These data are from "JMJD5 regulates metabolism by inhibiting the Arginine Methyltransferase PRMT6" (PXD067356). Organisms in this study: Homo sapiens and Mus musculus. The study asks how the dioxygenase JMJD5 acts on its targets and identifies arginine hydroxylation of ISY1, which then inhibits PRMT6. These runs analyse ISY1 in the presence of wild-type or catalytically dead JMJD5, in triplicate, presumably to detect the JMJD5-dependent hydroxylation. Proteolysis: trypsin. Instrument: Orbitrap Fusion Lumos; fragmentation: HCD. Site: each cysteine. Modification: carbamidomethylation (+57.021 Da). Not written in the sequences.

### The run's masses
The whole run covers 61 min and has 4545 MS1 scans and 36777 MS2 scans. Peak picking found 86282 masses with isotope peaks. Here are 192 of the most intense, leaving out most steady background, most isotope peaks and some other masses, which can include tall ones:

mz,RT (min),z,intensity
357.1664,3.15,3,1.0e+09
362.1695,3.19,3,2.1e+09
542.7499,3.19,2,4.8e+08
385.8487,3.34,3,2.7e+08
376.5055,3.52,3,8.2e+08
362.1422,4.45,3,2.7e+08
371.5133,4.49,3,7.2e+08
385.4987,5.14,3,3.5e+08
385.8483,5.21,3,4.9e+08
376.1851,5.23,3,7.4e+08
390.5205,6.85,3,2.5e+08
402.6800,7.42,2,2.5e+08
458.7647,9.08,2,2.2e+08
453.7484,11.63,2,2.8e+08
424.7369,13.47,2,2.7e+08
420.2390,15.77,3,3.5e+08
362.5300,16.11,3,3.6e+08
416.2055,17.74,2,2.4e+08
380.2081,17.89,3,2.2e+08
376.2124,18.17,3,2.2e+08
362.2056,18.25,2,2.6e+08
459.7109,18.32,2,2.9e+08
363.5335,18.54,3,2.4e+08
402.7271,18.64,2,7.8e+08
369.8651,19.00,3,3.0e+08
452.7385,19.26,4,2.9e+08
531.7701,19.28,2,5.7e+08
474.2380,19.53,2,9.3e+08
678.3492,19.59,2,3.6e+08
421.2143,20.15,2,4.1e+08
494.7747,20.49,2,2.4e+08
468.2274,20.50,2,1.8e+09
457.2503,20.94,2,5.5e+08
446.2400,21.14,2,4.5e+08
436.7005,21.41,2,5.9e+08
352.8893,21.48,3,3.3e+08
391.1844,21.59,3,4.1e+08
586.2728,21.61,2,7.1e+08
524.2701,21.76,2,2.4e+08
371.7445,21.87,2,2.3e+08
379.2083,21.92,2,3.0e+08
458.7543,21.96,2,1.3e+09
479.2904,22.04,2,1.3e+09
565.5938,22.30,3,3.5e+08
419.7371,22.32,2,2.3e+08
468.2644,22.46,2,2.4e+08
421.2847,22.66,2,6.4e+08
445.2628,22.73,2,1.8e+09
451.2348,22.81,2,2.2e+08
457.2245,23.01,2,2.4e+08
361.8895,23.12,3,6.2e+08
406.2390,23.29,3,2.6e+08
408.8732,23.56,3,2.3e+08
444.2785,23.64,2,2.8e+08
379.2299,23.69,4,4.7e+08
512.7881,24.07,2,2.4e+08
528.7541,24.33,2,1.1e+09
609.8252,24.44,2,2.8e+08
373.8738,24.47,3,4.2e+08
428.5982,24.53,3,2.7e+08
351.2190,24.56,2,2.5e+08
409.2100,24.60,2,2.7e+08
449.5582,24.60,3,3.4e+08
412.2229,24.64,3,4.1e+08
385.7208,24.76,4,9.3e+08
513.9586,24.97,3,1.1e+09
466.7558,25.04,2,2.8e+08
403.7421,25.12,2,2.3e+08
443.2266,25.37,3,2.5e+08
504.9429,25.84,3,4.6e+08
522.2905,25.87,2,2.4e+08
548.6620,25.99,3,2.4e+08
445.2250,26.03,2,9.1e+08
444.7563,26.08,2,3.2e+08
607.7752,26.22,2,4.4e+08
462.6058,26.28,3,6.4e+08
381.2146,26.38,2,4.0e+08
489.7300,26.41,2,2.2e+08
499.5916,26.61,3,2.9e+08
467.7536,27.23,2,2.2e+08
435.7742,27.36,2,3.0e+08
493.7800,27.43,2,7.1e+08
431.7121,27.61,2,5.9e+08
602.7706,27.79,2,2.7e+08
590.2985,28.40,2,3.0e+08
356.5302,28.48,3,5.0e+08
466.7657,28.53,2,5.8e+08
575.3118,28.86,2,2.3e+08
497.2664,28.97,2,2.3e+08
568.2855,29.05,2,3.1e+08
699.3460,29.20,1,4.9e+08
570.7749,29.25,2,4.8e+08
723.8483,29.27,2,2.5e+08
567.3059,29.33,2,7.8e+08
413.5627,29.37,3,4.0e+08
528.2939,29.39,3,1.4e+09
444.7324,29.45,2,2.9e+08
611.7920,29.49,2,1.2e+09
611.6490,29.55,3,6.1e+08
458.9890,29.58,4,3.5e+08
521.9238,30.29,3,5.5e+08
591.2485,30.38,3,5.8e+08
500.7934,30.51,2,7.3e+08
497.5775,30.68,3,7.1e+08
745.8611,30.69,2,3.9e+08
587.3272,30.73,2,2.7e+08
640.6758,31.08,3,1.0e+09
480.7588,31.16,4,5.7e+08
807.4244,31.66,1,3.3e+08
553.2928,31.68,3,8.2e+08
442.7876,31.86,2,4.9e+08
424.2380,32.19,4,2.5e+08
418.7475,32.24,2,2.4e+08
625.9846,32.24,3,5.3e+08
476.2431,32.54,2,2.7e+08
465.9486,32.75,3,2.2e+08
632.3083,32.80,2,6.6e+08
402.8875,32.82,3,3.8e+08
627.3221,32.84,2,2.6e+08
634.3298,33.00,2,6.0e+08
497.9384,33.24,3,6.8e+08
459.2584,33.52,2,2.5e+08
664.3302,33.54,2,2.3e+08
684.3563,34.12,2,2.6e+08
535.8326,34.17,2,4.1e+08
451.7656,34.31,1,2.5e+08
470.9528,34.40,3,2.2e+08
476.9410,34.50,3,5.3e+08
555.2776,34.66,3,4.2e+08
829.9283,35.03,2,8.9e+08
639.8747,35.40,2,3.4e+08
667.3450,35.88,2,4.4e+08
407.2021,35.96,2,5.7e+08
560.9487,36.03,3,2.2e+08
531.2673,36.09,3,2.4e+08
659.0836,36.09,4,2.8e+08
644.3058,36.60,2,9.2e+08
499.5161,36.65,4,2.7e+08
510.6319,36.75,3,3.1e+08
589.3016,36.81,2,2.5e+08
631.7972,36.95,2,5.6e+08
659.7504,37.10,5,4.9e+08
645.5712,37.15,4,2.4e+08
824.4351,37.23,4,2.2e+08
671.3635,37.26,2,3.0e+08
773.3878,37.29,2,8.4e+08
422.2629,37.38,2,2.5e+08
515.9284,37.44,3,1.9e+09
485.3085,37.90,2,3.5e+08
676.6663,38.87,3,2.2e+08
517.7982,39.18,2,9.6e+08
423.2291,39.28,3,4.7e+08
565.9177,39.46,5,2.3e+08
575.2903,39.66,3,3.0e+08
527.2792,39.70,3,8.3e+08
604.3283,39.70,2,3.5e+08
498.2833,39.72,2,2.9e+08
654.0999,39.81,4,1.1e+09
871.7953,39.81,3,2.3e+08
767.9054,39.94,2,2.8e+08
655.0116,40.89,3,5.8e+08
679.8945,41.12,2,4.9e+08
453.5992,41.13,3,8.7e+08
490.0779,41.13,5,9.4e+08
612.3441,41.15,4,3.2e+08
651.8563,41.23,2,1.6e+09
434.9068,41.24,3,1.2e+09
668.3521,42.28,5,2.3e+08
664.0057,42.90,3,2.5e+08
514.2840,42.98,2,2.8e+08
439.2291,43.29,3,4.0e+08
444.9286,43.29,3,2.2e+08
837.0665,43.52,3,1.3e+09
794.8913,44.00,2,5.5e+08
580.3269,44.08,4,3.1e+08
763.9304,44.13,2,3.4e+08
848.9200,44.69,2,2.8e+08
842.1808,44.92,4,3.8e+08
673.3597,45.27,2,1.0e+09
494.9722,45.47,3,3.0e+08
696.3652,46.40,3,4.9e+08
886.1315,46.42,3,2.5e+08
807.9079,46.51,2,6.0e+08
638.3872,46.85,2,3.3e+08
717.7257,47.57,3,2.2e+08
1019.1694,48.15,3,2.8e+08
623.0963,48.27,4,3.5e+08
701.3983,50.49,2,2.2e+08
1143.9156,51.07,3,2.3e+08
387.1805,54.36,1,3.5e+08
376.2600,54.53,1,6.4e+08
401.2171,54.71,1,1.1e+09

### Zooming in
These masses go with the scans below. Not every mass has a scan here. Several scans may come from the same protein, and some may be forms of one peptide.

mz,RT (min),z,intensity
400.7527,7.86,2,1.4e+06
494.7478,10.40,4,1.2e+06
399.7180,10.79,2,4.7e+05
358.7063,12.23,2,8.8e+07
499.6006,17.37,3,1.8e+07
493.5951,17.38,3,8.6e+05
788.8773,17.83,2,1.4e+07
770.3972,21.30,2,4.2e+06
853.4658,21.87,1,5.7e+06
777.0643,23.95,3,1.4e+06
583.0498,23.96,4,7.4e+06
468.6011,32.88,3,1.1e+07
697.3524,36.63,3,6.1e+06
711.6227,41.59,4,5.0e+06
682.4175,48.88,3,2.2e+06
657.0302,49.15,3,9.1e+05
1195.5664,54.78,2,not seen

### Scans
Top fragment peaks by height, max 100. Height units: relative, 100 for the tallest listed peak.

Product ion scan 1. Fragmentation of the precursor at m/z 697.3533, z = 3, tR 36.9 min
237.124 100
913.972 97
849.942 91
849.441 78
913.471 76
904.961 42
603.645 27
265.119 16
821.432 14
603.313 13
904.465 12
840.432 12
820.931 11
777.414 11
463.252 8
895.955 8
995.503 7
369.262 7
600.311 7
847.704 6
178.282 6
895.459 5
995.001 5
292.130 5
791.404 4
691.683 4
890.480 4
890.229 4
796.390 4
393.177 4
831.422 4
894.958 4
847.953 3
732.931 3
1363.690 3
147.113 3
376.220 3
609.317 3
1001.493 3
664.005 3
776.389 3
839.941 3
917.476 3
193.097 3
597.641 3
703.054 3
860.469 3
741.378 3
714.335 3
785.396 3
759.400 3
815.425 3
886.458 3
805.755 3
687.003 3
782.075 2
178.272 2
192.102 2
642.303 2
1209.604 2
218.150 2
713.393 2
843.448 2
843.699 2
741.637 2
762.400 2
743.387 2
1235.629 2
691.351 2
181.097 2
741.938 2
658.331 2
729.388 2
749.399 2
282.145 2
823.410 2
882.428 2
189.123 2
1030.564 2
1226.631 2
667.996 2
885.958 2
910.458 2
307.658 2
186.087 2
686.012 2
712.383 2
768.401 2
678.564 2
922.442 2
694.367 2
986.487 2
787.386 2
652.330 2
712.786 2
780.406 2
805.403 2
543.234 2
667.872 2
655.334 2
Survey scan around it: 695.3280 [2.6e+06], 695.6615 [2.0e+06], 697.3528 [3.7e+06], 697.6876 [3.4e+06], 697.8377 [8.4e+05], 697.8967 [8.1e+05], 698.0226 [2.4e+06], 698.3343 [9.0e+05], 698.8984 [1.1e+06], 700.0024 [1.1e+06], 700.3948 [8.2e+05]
Sequences that fit:
1. TYQGSYGFRLGFLHSGTAK | firm, 99%
Source protein: Cellular tumor antigen p53 (TP53, P04637)
Fragment assignments:
y1 147.113
QG internal 186.087
y2 218.150
a2 237.124
b2 265.119
YQ internal 292.130
y4 376.220
b3 393.177
y5 463.252
y6 600.311
y17^3 609.317
prec-H2O^3 691.351
prec-NH3^3 691.683
y7 713.393
y14^2 777.414
b14-H2O^2 805.403
y15^2 820.931
y15^2 iso1 821.432
y16-H2O^2 840.432
y16^2 849.441
y16^2 iso1 849.942
y8 860.469
y17-H2O^2 904.465
y17-NH3^2 904.961
y17^2 913.471
y17^2 iso1 913.972
y9 917.476
y18-NH3^2 986.487
y18^2 995.001
y18^2 iso1 995.503
y10 1030.564

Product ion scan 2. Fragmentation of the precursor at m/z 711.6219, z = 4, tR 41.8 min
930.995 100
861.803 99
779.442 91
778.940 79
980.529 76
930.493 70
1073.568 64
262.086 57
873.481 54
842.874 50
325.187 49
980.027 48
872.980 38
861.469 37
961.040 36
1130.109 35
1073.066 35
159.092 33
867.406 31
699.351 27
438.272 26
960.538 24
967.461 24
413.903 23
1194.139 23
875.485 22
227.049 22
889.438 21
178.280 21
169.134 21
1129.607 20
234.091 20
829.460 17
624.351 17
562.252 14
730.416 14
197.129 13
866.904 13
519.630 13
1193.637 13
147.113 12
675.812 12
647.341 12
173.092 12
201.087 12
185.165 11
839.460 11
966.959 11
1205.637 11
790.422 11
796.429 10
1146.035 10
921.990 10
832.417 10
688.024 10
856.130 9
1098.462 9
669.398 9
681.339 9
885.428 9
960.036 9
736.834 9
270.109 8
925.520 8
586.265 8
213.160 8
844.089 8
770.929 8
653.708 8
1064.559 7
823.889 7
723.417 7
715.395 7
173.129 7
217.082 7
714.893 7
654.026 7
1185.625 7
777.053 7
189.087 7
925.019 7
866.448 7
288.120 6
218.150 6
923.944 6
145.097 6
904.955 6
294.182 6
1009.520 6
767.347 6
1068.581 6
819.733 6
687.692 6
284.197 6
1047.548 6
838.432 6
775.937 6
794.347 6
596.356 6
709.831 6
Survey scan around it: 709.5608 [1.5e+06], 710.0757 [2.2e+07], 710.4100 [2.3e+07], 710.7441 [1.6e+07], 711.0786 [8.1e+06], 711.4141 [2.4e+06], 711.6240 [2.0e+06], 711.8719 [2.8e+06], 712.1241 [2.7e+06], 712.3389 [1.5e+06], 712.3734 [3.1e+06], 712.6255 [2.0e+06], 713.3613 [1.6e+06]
Sequences that fit:
1. TCPVQLWVDSTPPPGTRVRAMAIYK | good, 90%
Source protein: Cellular tumor antigen p53 (TP53, P04637)
Fragment assignments:
y1 147.113
Imm-W 159.092
a2 234.091
b2 262.086
PVQ internal 325.187
PVQL internal 438.272
y14^3 519.630
b5 586.265
y11-H2O^2 624.351
b6-H2O 681.339
b6 699.351
PVQLWV internal 723.417
y13^2 730.416
y14^2 778.940
y14^2 iso1 779.442
y15^2 829.460
y23^3 861.469
y23^3 iso1 861.803
y16^2 872.980
y16^2 iso1 873.481
b7 885.428
y17^2 930.493
y17^2 iso1 930.995
y18^2 980.027
y18^2 iso1 980.529
y19-NH3^2 1064.559
y19^2 1073.066
y19^2 iso1 1073.568
y20^2 1129.607
y20^2 iso1 1130.109
y21^2 1193.637
y21^2 iso1 1194.139

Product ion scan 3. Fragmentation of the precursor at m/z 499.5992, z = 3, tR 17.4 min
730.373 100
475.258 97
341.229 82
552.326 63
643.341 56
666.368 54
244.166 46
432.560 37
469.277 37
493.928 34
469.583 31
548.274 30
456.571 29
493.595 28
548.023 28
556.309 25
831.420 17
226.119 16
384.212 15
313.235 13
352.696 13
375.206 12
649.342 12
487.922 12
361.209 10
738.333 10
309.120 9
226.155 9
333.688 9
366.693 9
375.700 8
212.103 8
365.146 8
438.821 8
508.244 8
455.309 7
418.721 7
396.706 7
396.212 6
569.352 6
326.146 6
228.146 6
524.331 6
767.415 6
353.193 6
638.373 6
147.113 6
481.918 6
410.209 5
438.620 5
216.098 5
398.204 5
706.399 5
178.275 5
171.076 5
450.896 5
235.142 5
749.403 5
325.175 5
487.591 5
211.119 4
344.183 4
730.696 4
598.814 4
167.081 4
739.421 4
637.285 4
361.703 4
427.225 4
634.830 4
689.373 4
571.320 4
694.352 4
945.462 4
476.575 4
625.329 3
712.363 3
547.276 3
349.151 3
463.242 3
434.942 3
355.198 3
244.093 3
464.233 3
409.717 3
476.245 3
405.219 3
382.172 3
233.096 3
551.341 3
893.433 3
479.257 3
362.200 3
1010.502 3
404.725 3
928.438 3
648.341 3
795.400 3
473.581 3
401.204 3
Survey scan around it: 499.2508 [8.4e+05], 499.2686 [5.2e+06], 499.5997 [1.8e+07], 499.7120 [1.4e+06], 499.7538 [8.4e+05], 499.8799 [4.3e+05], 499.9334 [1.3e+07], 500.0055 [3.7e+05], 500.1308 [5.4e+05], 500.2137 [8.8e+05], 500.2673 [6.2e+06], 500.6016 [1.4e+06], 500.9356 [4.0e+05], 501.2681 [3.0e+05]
Sequences that fit:
1. RALPNNTSSSPQPK | firm, 99%
Source protein: Cellular tumor antigen p53 (TP53, P04637)
Fragment assignments:
y1 147.113
b2-NH3 211.119
PN internal 212.103
NT internal 216.098
PQ internal 226.119
y2-H2O 226.155
b2 228.146
y4^2 235.142
y2 244.166
a3 313.235
b6-NH3^2 325.175
PNN internal 326.146
b6^2 333.688
b3 341.229
y3-NH3 355.198
b7-H2O^2 375.206
b7-NH3^2 375.700
b7^2 384.212
b8-H2O^2 418.721
y9-H2O^2 464.233
y4 469.277
prec-H2O^3 493.595
prec-NH3^3 493.928
a5 524.331
b5 552.326
y5 556.309
y6-H2O 625.329
a6 638.373
y6 643.341
b6-NH3 649.342
b6 666.368
y7-H2O 712.363
y7 730.373
a7 739.421
b7-H2O 749.403
b7 767.415
y8 831.420
y9-NH3 928.438
y9 945.462
b10-H2O 1010.502

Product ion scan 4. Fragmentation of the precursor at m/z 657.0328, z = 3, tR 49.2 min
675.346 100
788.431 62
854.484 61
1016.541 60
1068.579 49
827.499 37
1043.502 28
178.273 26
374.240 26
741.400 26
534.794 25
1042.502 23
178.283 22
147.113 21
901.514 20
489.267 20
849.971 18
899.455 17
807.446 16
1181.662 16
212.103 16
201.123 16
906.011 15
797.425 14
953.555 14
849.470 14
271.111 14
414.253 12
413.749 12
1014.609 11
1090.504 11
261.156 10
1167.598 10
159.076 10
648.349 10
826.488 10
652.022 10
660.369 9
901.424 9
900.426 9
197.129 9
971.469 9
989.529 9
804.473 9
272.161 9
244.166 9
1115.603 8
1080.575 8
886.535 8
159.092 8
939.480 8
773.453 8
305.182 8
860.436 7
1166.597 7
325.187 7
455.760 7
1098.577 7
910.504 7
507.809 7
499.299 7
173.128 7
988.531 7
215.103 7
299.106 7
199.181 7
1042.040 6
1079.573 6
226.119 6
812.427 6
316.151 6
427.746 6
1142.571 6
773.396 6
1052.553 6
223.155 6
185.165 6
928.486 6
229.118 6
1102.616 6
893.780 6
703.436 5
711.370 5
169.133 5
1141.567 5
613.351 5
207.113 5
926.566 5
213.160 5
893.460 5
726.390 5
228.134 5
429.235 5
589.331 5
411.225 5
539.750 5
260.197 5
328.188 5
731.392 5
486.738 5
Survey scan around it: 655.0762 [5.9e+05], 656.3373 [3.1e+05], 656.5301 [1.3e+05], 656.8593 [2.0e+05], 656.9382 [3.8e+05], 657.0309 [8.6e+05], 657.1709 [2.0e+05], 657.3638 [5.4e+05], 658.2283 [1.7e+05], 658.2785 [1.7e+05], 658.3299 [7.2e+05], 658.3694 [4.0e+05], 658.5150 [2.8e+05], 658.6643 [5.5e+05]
Sequences that fit:
1. SAIARQGGLVDLLWDGGLK | firm, 99%
Source protein: Glycerol-3-phosphate acyltransferase 4 (GPAT4, Q86UL3)
Fragment assignments:
y1 147.113
b2 159.076
Imm-W 159.092
LV-CO internal 185.165
DL-CO internal 201.123
LV internal 213.160
VD internal 215.103
GGL internal 228.134
DL internal 229.118
a3 244.166
y2 260.197
b3 272.161
b4-H2O 325.187
LVD internal 328.188
y4 374.240
b9^2 427.746
y5 489.267
b5 499.299
b11^2 534.794
y6 675.346
b8 741.400
y7 788.431
a9 826.488
y16^2 849.470
y16^2 iso1 849.971
b9 854.484
y8 901.514
y17^2 906.011
b10 953.555
y9 1016.541
b11 1068.579
y10-NH3 1098.577
y10 1115.603
b12 1181.662

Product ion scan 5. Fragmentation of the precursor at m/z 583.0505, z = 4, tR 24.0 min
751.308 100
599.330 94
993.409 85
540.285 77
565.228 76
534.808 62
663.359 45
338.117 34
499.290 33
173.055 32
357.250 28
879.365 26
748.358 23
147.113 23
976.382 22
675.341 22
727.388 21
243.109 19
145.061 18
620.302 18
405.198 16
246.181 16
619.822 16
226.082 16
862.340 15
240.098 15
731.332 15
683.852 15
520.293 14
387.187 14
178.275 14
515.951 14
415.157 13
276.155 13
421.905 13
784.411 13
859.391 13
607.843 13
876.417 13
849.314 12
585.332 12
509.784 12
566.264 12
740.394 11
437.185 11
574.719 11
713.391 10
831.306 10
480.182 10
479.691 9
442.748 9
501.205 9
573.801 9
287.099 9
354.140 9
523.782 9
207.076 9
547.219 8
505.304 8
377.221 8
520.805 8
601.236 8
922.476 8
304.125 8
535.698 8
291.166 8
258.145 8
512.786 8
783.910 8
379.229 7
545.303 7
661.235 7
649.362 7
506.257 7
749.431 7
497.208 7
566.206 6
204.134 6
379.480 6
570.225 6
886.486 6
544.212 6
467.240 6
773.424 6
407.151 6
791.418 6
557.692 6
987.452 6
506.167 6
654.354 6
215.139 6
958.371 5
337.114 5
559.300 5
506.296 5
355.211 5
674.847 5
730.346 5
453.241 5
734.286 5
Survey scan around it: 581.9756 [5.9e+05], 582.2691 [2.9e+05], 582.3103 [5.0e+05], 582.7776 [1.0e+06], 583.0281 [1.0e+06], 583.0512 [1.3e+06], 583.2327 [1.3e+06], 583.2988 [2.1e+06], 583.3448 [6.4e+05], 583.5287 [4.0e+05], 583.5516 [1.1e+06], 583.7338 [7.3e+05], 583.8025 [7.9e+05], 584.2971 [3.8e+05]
Sequences that fit:
1. RMRLQQALAEQQQQNNTSGK | firm, 99%
Source protein: Mediator of RNA polymerase II transcription subunit 31 (MED31, Q9Y3C7)
Fragment assignments:
y1 147.113
y2 204.134
y3 291.166
b7^2 442.748
b8^2 499.290
y5 506.257
b9^2 534.808
b10^2 599.330
y6 620.302
b11-H2O^2 654.354
b11^2 663.359
b12^2 727.388
y7-H2O 730.346
y7-NH3 731.332
y7 748.358
b13^2 791.418
y8-NH3 859.391
y8 876.417
y9-NH3 987.452

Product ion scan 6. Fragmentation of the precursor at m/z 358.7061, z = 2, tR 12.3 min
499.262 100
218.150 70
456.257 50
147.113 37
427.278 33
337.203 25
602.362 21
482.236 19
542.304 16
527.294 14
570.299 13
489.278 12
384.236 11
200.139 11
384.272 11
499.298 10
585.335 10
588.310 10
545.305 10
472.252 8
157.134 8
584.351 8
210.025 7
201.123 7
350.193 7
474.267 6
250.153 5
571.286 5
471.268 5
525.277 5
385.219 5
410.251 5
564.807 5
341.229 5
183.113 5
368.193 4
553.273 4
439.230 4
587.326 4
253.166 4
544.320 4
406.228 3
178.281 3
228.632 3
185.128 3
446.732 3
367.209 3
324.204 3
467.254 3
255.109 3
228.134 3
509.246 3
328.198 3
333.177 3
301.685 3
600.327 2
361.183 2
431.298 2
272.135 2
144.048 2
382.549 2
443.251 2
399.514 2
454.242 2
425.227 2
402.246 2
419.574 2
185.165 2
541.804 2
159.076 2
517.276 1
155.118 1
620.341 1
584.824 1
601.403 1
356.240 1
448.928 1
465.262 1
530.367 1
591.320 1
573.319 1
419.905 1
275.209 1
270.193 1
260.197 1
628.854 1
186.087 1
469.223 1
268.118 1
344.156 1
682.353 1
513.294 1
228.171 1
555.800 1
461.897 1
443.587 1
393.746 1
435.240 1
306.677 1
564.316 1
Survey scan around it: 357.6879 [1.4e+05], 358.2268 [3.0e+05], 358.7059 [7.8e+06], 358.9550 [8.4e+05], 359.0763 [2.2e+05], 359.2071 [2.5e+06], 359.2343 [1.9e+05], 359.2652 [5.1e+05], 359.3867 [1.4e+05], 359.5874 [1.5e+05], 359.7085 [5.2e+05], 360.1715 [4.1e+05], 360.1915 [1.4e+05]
Sequences that fit:
1. KAGAGNAK | tentative, 60%
Source protein: Isoform Beta of Metabotropic glutamate receptor 1 (GRM1, Q13255-2) (or a close relative), if the peptide is right
Fragment assignments:
y1 147.113
b2-NH3 183.113
NA internal 186.087
b2 200.139
y2-NH3 201.123
y2 218.150
b4 328.198
prec-NH3^2 350.193
b5-H2O 367.209
b5-NH3 368.193
b5 385.219
a6 471.268
b6-NH3 482.236
b6 499.262
y6 517.276
a7 542.304
b7-NH3 553.273
b7 570.299
y7-NH3 571.286
y7 588.310

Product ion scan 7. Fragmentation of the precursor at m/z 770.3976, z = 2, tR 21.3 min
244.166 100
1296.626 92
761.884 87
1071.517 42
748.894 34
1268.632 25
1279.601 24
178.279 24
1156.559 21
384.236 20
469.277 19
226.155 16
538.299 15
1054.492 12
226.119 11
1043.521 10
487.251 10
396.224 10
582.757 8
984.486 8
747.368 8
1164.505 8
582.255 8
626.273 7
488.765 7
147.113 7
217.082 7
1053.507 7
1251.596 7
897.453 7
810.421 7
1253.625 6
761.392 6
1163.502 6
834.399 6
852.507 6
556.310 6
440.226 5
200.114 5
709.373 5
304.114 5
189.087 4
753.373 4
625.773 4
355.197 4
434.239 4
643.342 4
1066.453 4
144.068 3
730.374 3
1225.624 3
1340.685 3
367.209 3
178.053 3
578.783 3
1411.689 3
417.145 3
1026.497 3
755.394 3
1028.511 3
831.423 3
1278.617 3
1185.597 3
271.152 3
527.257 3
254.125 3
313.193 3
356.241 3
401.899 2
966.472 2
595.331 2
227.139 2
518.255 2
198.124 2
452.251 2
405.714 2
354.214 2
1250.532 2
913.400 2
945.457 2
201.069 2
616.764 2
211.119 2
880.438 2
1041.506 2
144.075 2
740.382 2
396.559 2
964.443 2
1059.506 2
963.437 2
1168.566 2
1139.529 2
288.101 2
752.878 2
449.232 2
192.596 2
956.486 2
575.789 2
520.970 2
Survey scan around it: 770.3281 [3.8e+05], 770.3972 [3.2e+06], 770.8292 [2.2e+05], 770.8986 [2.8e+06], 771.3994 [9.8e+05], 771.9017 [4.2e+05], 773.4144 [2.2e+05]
Against scan 3, the neutral mass is about 43.00 Da heavier. Recurring here: scan 3's y1, y2, y4, y5, y6, y7, y8 and y9. Shifted by that mass: that scan's b2 to 271.152, b3 to 384.236, b5 to 595.331, b6 to 709.373, b7 to 810.421.
Sequences that fit:
1. [Carbamyl]-RALPNNTSSSPQPK | good, 85%
Source protein: Cellular tumor antigen p53 (TP53, P04637)
Fragment assignments:
y1 147.113
TS internal 189.087
PQ-CO internal 198.124
b1 200.114
PQ internal 226.119
y2-H2O 226.155
y2-NH3 227.139
y2 244.166
b2-NH3 254.125
b2 271.152
y3-H2O 354.214
y3-NH3 355.197
a3 356.241
b3-NH3 367.209
b3 384.236
ALPN internal 396.224
b7^2 405.714
b8-H2O^2 440.226
b8^2 449.232
y4-NH3 452.251
y4 469.277
b10-H2O^2 527.257
y5-H2O 538.299
y5 556.310
b11-H2O^2 575.789
y11^2 578.783
b5 595.331
y6 643.342
b6 709.373
y7 730.374
prec-H2O^2 761.392
prec-NH3^2 761.884
b7 810.421
y8 831.423
b8 897.453
y9 945.457
a9 956.486
b9-H2O 966.472
b9 984.486
a10 1043.521
b10-H2O 1053.507
b10-NH3 1054.492
y10 1059.506
b10 1071.517
y11-NH3 1139.529
y11 1156.559
b11 1168.566
a12 1268.632
b12-H2O 1278.617
b12-NH3 1279.601
b12 1296.626
y13 1340.685

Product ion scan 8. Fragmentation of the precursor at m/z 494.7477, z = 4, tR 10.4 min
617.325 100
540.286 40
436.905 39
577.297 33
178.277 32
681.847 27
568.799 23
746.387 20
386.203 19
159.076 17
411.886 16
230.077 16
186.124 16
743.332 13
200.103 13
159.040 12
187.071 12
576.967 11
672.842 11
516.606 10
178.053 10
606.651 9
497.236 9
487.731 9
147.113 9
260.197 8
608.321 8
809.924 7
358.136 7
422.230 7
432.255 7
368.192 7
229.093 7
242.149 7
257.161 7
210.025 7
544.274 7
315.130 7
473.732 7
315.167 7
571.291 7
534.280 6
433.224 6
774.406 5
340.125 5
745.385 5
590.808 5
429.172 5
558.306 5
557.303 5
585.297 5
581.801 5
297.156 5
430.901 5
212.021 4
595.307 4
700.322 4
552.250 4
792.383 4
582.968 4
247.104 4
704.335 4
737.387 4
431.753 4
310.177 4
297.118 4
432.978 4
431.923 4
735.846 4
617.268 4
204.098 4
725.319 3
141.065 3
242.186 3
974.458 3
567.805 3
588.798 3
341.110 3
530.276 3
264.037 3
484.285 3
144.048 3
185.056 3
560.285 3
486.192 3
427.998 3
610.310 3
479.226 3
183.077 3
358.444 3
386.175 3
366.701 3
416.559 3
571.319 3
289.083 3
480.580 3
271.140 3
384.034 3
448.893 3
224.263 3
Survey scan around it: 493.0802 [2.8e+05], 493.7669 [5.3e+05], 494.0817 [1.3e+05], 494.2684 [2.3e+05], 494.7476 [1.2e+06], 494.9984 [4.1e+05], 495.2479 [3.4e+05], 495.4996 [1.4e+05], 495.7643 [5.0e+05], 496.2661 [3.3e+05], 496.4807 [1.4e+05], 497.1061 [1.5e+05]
Sequences that fit:
1. [Carbamyl]-DAQAGKEPGGSRAHSSHLK | fair, 80%
Source protein: Cellular tumor antigen p53 (TP53, P04637), if the peptide is right
Fragment assignments:
y1 147.113
b1 159.040
GK internal 186.124
AQ internal 200.103
b2 230.077
y2-H2O 242.186
AGK internal 257.161
y2 260.197
AQA internal 271.140
GKE-H2O internal 297.156
GKE internal 315.167
b3-H2O 340.125
b3-NH3 341.110
b3 358.136
AGKE internal 386.203
y12^3 411.886
b4 429.172
y4 484.285
b5 486.192
y15^3 516.606
y10^2 540.286
y11-NH3^2 560.285
y11^2 568.799
y5 571.319
y17^3 582.968
y18^3 606.651
y12-H2O^2 608.321
y12^2 617.325
y13-H2O^2 672.842
y13^2 681.847
b7-H2O 725.319
y14-NH3^2 737.387
b7 743.332
y15^2 774.406
y16^2 809.924

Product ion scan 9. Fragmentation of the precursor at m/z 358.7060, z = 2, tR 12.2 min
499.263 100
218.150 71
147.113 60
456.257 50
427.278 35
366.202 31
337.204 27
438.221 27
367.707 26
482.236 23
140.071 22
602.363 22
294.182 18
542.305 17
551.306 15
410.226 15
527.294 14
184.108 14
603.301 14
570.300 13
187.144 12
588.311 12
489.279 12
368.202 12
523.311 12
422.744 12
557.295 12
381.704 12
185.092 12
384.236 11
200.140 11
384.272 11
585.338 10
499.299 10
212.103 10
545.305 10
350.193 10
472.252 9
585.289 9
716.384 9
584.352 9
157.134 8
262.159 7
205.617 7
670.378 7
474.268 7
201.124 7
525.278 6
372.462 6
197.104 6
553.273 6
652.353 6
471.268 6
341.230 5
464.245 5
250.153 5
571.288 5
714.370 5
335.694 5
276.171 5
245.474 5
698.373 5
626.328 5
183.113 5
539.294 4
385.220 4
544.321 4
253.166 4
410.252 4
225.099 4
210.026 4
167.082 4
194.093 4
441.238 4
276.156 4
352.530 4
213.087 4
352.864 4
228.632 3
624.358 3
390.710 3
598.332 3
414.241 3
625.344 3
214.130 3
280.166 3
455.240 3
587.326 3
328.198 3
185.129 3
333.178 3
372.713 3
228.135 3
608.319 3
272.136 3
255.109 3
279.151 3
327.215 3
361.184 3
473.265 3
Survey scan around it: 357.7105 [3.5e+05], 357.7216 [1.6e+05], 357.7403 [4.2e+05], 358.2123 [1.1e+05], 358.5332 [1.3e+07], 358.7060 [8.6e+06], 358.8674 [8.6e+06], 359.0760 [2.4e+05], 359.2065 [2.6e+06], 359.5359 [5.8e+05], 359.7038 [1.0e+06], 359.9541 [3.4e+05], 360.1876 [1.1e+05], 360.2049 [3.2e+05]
Sequences that fit:
1. KAGAGNAK | fair, 65%
Source protein: Isoform Beta of Metabotropic glutamate receptor 1 (GRM1, Q13255-2) (or a close relative), if the peptide is right
Fragment assignments:
y1 147.113
b2-NH3 183.113
b5-H2O^2 184.108
b2 200.140
y2-NH3 201.124
y2 218.150
b4 328.198
prec-NH3^2 350.193
b5 385.220
a6 471.268
b6-NH3 482.236
b6 499.263
a7 542.305
b7-NH3 553.273
b7 570.300
y7-NH3 571.288
y7 588.311

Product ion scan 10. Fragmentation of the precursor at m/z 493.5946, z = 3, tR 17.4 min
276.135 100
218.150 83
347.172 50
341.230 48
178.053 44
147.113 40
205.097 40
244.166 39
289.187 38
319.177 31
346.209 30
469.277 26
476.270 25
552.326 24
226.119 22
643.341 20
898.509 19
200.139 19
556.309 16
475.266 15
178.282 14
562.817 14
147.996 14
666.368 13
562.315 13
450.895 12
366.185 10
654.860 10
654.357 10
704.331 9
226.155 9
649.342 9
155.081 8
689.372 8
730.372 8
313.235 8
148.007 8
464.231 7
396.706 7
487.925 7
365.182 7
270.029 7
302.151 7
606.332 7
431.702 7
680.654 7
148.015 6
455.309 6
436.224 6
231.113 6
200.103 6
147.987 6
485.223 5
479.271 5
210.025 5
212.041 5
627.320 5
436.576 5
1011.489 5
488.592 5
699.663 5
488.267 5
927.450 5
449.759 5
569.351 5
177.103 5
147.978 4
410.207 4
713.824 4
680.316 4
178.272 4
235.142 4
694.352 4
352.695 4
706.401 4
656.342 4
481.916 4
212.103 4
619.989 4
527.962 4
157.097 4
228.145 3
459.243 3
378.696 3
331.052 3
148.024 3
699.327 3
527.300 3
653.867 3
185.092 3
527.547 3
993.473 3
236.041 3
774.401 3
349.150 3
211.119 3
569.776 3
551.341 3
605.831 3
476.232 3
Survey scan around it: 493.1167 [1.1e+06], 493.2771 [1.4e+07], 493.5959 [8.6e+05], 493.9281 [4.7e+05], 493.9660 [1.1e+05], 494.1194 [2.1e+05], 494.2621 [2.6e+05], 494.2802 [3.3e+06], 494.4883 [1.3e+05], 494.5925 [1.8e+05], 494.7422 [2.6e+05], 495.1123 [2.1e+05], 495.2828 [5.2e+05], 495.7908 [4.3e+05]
Relative to scan 3, this peptide measures about 18.01 Da lighter. Shared peaks include that scan's b6, y1, y2, y4, y4^2, y5, y6 and y7. Moved by the same mass: that scan's y9 to 927.450.
Sequences that fit:
1. RALPNNT[Dehydrated]SSSPQPK | tentative, 50%
2. RALPNNTS[Dehydrated]SSPQPK | tentative, 40%
The fragments leave the site open.
Source protein: Cellular tumor antigen p53 (TP53, P04637)
Fragment assignments under the best match:
y1 147.113
b2-NH3 211.119
y2-H2O 226.155
b2 228.145
y4^2 235.142
y2 244.166
a3 313.235
b3 341.230
b8-NH3^2 410.207
y9^2 464.231
y4 469.277
prec-NH3^3 487.925
b5 552.326
y5 556.309
y11^2 569.776
y6 643.341
b6-NH3 649.342
b6 666.368
y7 730.372
y9 927.450
b10-NH3 993.473

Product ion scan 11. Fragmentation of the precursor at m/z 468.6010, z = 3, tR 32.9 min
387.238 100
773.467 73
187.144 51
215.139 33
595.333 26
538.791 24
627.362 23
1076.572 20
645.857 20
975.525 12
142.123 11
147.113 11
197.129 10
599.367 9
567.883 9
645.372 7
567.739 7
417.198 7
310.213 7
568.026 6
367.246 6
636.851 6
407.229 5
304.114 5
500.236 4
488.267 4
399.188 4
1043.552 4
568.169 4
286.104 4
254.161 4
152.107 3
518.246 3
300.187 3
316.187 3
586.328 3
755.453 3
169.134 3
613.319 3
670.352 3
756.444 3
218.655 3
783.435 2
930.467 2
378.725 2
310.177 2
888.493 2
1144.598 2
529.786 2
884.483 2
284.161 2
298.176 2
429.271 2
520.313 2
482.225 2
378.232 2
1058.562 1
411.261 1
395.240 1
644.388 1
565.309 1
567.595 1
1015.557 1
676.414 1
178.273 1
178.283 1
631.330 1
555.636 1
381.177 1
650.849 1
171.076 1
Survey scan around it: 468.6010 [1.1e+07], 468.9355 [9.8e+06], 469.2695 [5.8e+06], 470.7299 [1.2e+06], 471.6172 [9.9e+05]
Sequences that fit:
1. ITLTSDPRLPYK | firm, 99%
Source protein: Ubiquitin-fold modifier 1 (UFM1, P61960)
Fragment assignments:
y1 147.113
a2 187.144
b2-H2O 197.129
b2 215.139
PR internal 254.161
TSD-H2O internal 286.104
TLT-H2O internal 298.176
TSD internal 304.114
y2 310.177
b3-H2O 310.213
TLT internal 316.187
PRL internal 367.246
y6-NH3^2 378.725
y6^2 387.238
y3 407.229
b4-H2O 411.261
LTSD internal 417.198
b4 429.271
y8^2 488.267
y4 520.313
y9-H2O^2 529.786
y9^2 538.791
y10-H2O^2 586.328
y10^2 595.333
b6-H2O 613.319
PRLPY internal 627.362
b6 631.330
y11-H2O^2 636.851
y11^2 645.857
y5 676.414
y6-NH3 756.444
y6 773.467
b8 884.483
y7 888.493
y8 975.525
y9-H2O 1058.562
y9 1076.572

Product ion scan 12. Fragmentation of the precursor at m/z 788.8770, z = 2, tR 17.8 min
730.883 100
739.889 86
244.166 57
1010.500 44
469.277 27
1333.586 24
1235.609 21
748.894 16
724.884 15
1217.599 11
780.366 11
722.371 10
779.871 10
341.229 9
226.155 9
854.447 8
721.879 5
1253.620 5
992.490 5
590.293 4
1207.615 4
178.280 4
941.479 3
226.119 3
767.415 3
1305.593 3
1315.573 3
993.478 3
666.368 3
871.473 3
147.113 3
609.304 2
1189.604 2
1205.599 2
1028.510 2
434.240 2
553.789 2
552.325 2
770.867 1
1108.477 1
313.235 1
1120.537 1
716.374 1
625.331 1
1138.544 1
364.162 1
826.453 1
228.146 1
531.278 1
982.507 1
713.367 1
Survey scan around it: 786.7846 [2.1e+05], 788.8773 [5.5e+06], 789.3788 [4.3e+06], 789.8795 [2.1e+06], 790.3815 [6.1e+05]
Compared with scan 3, this peptide measures about 79.96 Da heavier. Shared peaks include scan 3's b2, b3, b5, b6, b7, y1, y2 and y4.
Sequences that fit:
1. RALPNNTSSS[Phospho]PQPK | firm, 98%
Source protein: Cellular tumor antigen p53 (TP53, P04637)
Fragment assignments:
y1 147.113
PQ internal 226.119
y2-H2O 226.155
b2 228.146
y2 244.166
a3 313.235
b3 341.229
y4 469.277
b5 552.325
y6-H3PO4 625.331
b6 666.368
prec-H3PO4^2 739.889
b7 767.415
prec-H2O^2 779.871
prec-NH3^2 780.366
a8 826.453
b8 854.447
b9 941.479
b10-H3PO4 1010.500
b10 1108.477
y11-H3PO4 1138.544
b12-H3PO4 1235.609
a12 1305.593
b12-H2O 1315.573
b12 1333.586

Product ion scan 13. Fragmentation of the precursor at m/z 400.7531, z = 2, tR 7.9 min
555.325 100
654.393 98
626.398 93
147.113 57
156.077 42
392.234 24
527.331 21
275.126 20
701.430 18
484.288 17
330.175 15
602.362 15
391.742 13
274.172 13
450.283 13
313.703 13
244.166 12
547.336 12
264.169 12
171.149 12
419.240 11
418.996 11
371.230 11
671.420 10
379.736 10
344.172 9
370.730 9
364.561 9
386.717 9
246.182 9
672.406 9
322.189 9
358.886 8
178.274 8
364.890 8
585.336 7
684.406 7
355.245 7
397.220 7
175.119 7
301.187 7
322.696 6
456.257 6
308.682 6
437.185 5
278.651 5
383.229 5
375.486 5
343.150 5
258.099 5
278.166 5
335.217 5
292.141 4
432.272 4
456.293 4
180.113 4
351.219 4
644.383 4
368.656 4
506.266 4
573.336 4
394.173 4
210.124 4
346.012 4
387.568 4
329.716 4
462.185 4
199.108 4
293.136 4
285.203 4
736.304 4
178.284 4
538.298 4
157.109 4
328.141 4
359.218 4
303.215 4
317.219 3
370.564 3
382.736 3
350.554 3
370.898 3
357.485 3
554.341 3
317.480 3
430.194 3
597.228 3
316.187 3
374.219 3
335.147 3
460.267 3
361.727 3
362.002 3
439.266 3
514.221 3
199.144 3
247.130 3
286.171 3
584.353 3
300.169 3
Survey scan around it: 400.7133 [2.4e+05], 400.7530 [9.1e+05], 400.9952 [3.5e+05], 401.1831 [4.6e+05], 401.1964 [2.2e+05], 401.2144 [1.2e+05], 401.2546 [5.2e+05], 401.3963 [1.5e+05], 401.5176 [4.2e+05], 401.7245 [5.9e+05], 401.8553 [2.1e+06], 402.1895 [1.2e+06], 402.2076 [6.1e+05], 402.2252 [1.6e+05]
Sequences that fit:
1. VVREAVK | firm, 99%
Source protein: S-adenosylmethionine synthase isoform type-2 (MAT2A, P31153)
Fragment assignments:
y1 147.113
a2 171.149
b2 199.144
y2 246.182
b5^2 278.166
y3 317.219
y6^2 351.219
b3 355.245
VREA internal 456.257
a4 456.293
b4 484.288
a5 527.331
b5-NH3 538.298
b5 555.325
y5-H2O 584.353
y5-NH3 585.336
y5 602.362
a6 626.398
b6 654.393
y6-NH3 684.406
y6 701.430

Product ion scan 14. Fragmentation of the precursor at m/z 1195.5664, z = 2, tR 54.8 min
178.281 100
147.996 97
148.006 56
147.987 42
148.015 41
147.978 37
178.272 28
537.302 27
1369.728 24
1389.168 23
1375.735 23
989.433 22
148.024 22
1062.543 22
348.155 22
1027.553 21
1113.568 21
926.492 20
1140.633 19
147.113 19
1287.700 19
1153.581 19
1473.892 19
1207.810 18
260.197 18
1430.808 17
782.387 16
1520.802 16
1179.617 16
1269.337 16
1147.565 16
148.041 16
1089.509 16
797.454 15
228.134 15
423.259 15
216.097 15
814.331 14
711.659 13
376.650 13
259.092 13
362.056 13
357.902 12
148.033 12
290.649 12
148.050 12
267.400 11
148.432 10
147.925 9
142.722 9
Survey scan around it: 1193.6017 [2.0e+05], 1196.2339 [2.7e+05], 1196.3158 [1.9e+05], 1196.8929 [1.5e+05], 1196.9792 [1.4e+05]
Sequences that fit: none found

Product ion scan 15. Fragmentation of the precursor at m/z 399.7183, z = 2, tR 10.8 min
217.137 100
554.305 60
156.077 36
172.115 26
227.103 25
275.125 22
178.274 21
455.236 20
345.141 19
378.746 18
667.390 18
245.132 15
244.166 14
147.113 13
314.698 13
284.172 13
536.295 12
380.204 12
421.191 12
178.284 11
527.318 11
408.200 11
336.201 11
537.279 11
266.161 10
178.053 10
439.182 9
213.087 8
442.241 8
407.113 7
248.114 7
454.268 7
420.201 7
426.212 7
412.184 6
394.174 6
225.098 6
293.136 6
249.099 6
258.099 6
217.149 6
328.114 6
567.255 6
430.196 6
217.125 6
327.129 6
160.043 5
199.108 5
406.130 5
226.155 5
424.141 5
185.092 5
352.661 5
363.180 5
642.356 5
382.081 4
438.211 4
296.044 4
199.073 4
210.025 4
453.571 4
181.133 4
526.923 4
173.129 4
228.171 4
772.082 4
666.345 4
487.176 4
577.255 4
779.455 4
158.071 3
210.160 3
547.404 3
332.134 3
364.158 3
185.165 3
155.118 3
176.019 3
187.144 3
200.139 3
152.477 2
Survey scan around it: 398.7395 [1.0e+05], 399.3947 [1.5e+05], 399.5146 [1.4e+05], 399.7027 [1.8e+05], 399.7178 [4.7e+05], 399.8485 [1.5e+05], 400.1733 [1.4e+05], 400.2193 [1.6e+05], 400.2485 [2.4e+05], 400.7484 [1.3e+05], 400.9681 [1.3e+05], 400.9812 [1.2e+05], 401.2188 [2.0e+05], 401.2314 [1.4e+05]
Sequences that fit:
1. MIVGNHK | firm, 98%
Source protein: Glycerol-3-phosphate acyltransferase 4 (GPAT4, Q86UL3)
Fragment assignments:
y1 147.113
a2 217.137
b2 245.132
y2-H2O 266.161
y2 284.172
y3-H2O 380.204
VGNH internal 408.200
y4-NH3 438.211
y4 455.236
y5-NH3 537.279
y5 554.305
y6 667.390

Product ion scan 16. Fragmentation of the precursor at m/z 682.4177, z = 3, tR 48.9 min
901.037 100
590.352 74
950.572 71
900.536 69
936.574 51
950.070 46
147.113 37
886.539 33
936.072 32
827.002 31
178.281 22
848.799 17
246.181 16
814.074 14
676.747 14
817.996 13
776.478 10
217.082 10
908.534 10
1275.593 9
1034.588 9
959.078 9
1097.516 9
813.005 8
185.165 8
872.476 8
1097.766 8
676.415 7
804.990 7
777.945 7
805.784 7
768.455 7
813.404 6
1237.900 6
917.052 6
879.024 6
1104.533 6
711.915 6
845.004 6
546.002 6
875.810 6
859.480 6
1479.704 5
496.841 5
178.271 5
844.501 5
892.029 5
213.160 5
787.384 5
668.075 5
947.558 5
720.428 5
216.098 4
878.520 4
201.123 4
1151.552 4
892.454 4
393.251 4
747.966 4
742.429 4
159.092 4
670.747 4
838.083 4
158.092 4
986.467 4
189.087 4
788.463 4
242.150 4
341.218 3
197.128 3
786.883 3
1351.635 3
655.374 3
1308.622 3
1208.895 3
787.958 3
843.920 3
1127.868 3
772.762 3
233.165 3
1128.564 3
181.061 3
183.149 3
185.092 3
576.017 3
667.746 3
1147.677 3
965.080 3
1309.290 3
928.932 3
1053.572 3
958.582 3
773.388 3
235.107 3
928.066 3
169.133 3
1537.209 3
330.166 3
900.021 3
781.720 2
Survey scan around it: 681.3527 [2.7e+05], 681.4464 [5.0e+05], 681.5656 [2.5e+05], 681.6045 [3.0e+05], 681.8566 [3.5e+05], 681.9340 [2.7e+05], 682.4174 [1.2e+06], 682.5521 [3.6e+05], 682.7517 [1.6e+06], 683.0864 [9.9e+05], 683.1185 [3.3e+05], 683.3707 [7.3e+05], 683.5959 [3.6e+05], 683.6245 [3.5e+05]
Sequences that fit:
1. VLQLLRLRQIFNGTFVK | firm, 99%
Source protein: Large ribosomal subunit protein uL30 (RPL7, P18124)
Fragment assignments:
y1 147.113
a2 185.165
y3^2 197.128
b2 213.160
y2 246.181
b3 341.218
y3 393.251
b8^2 496.841
prec-H2O^3 676.415
prec-NH3^3 676.747
b12^2 747.966
b13^2 776.478
y13-NH3^2 787.958
y13-NH3^2 iso1 788.463
b14-H2O^2 817.996
b14^2 827.002
y14-NH3^2 844.501
y14-NH3^2 iso1 845.004
b15-NH3^2 892.029
b15^2 900.536
b15^2 iso1 901.037
y15-NH3^2 908.534
y15^2 917.052
b16^2 950.070
b16^2 iso1 950.572
y16-NH3^2 965.080
y9 1053.572

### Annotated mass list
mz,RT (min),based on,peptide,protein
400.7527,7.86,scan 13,VVREAVK,MAT2A
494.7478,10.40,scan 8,[Carbamyl]-DAQAGKEPGGSRAHSSHLK (uncertain),"TP53, if the peptide is right"
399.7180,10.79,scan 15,MIVGNHK,GPAT4
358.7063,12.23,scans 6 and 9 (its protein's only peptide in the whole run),KAGAGNAK (uncertain),"GRM1 (or a close relative), if the peptide is right (rests on one peptide)"
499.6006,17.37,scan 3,RALPNNTSSSPQPK,TP53
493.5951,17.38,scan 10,RALPNNT[Dehydrated]SSSPQPK (site uncertain),TP53
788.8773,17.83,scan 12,RALPNNTSSS[Phospho]PQPK,TP53
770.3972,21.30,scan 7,[Carbamyl]-RALPNNTSSSPQPK,TP53
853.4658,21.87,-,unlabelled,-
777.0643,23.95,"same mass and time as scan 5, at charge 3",RMRLQQALAEQQQQNNTSGK,MED31
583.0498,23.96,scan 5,RMRLQQALAEQQQQNNTSGK,MED31
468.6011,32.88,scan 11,ITLTSDPRLPYK,UFM1
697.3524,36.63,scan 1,TYQGSYGFRLGFLHSGTAK,TP53
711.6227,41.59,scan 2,TCPVQLWVDSTPPPGTRVRAMAIYK,TP53
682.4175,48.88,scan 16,VLQLLRLRQIFNGTFVK,RPL7
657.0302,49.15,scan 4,SAIARQGGLVDLLWDGGLK,GPAT4
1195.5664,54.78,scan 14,unlabelled,-

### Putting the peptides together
- Scans 1, 2, 3, 7, 10 and 12: 3 peptides of Cellular tumor antigen p53 (TP53, P04637). These scans cover residues 102-120, 140-164 and 306-319 of its 393 residues. Scan 8 may belong here too.
- Scans 4 and 15: 2 peptides of Glycerol-3-phosphate acyltransferase 4 (GPAT4, Q86UL3). These scans cover residues 408-426 and 445-451 of its 456 residues.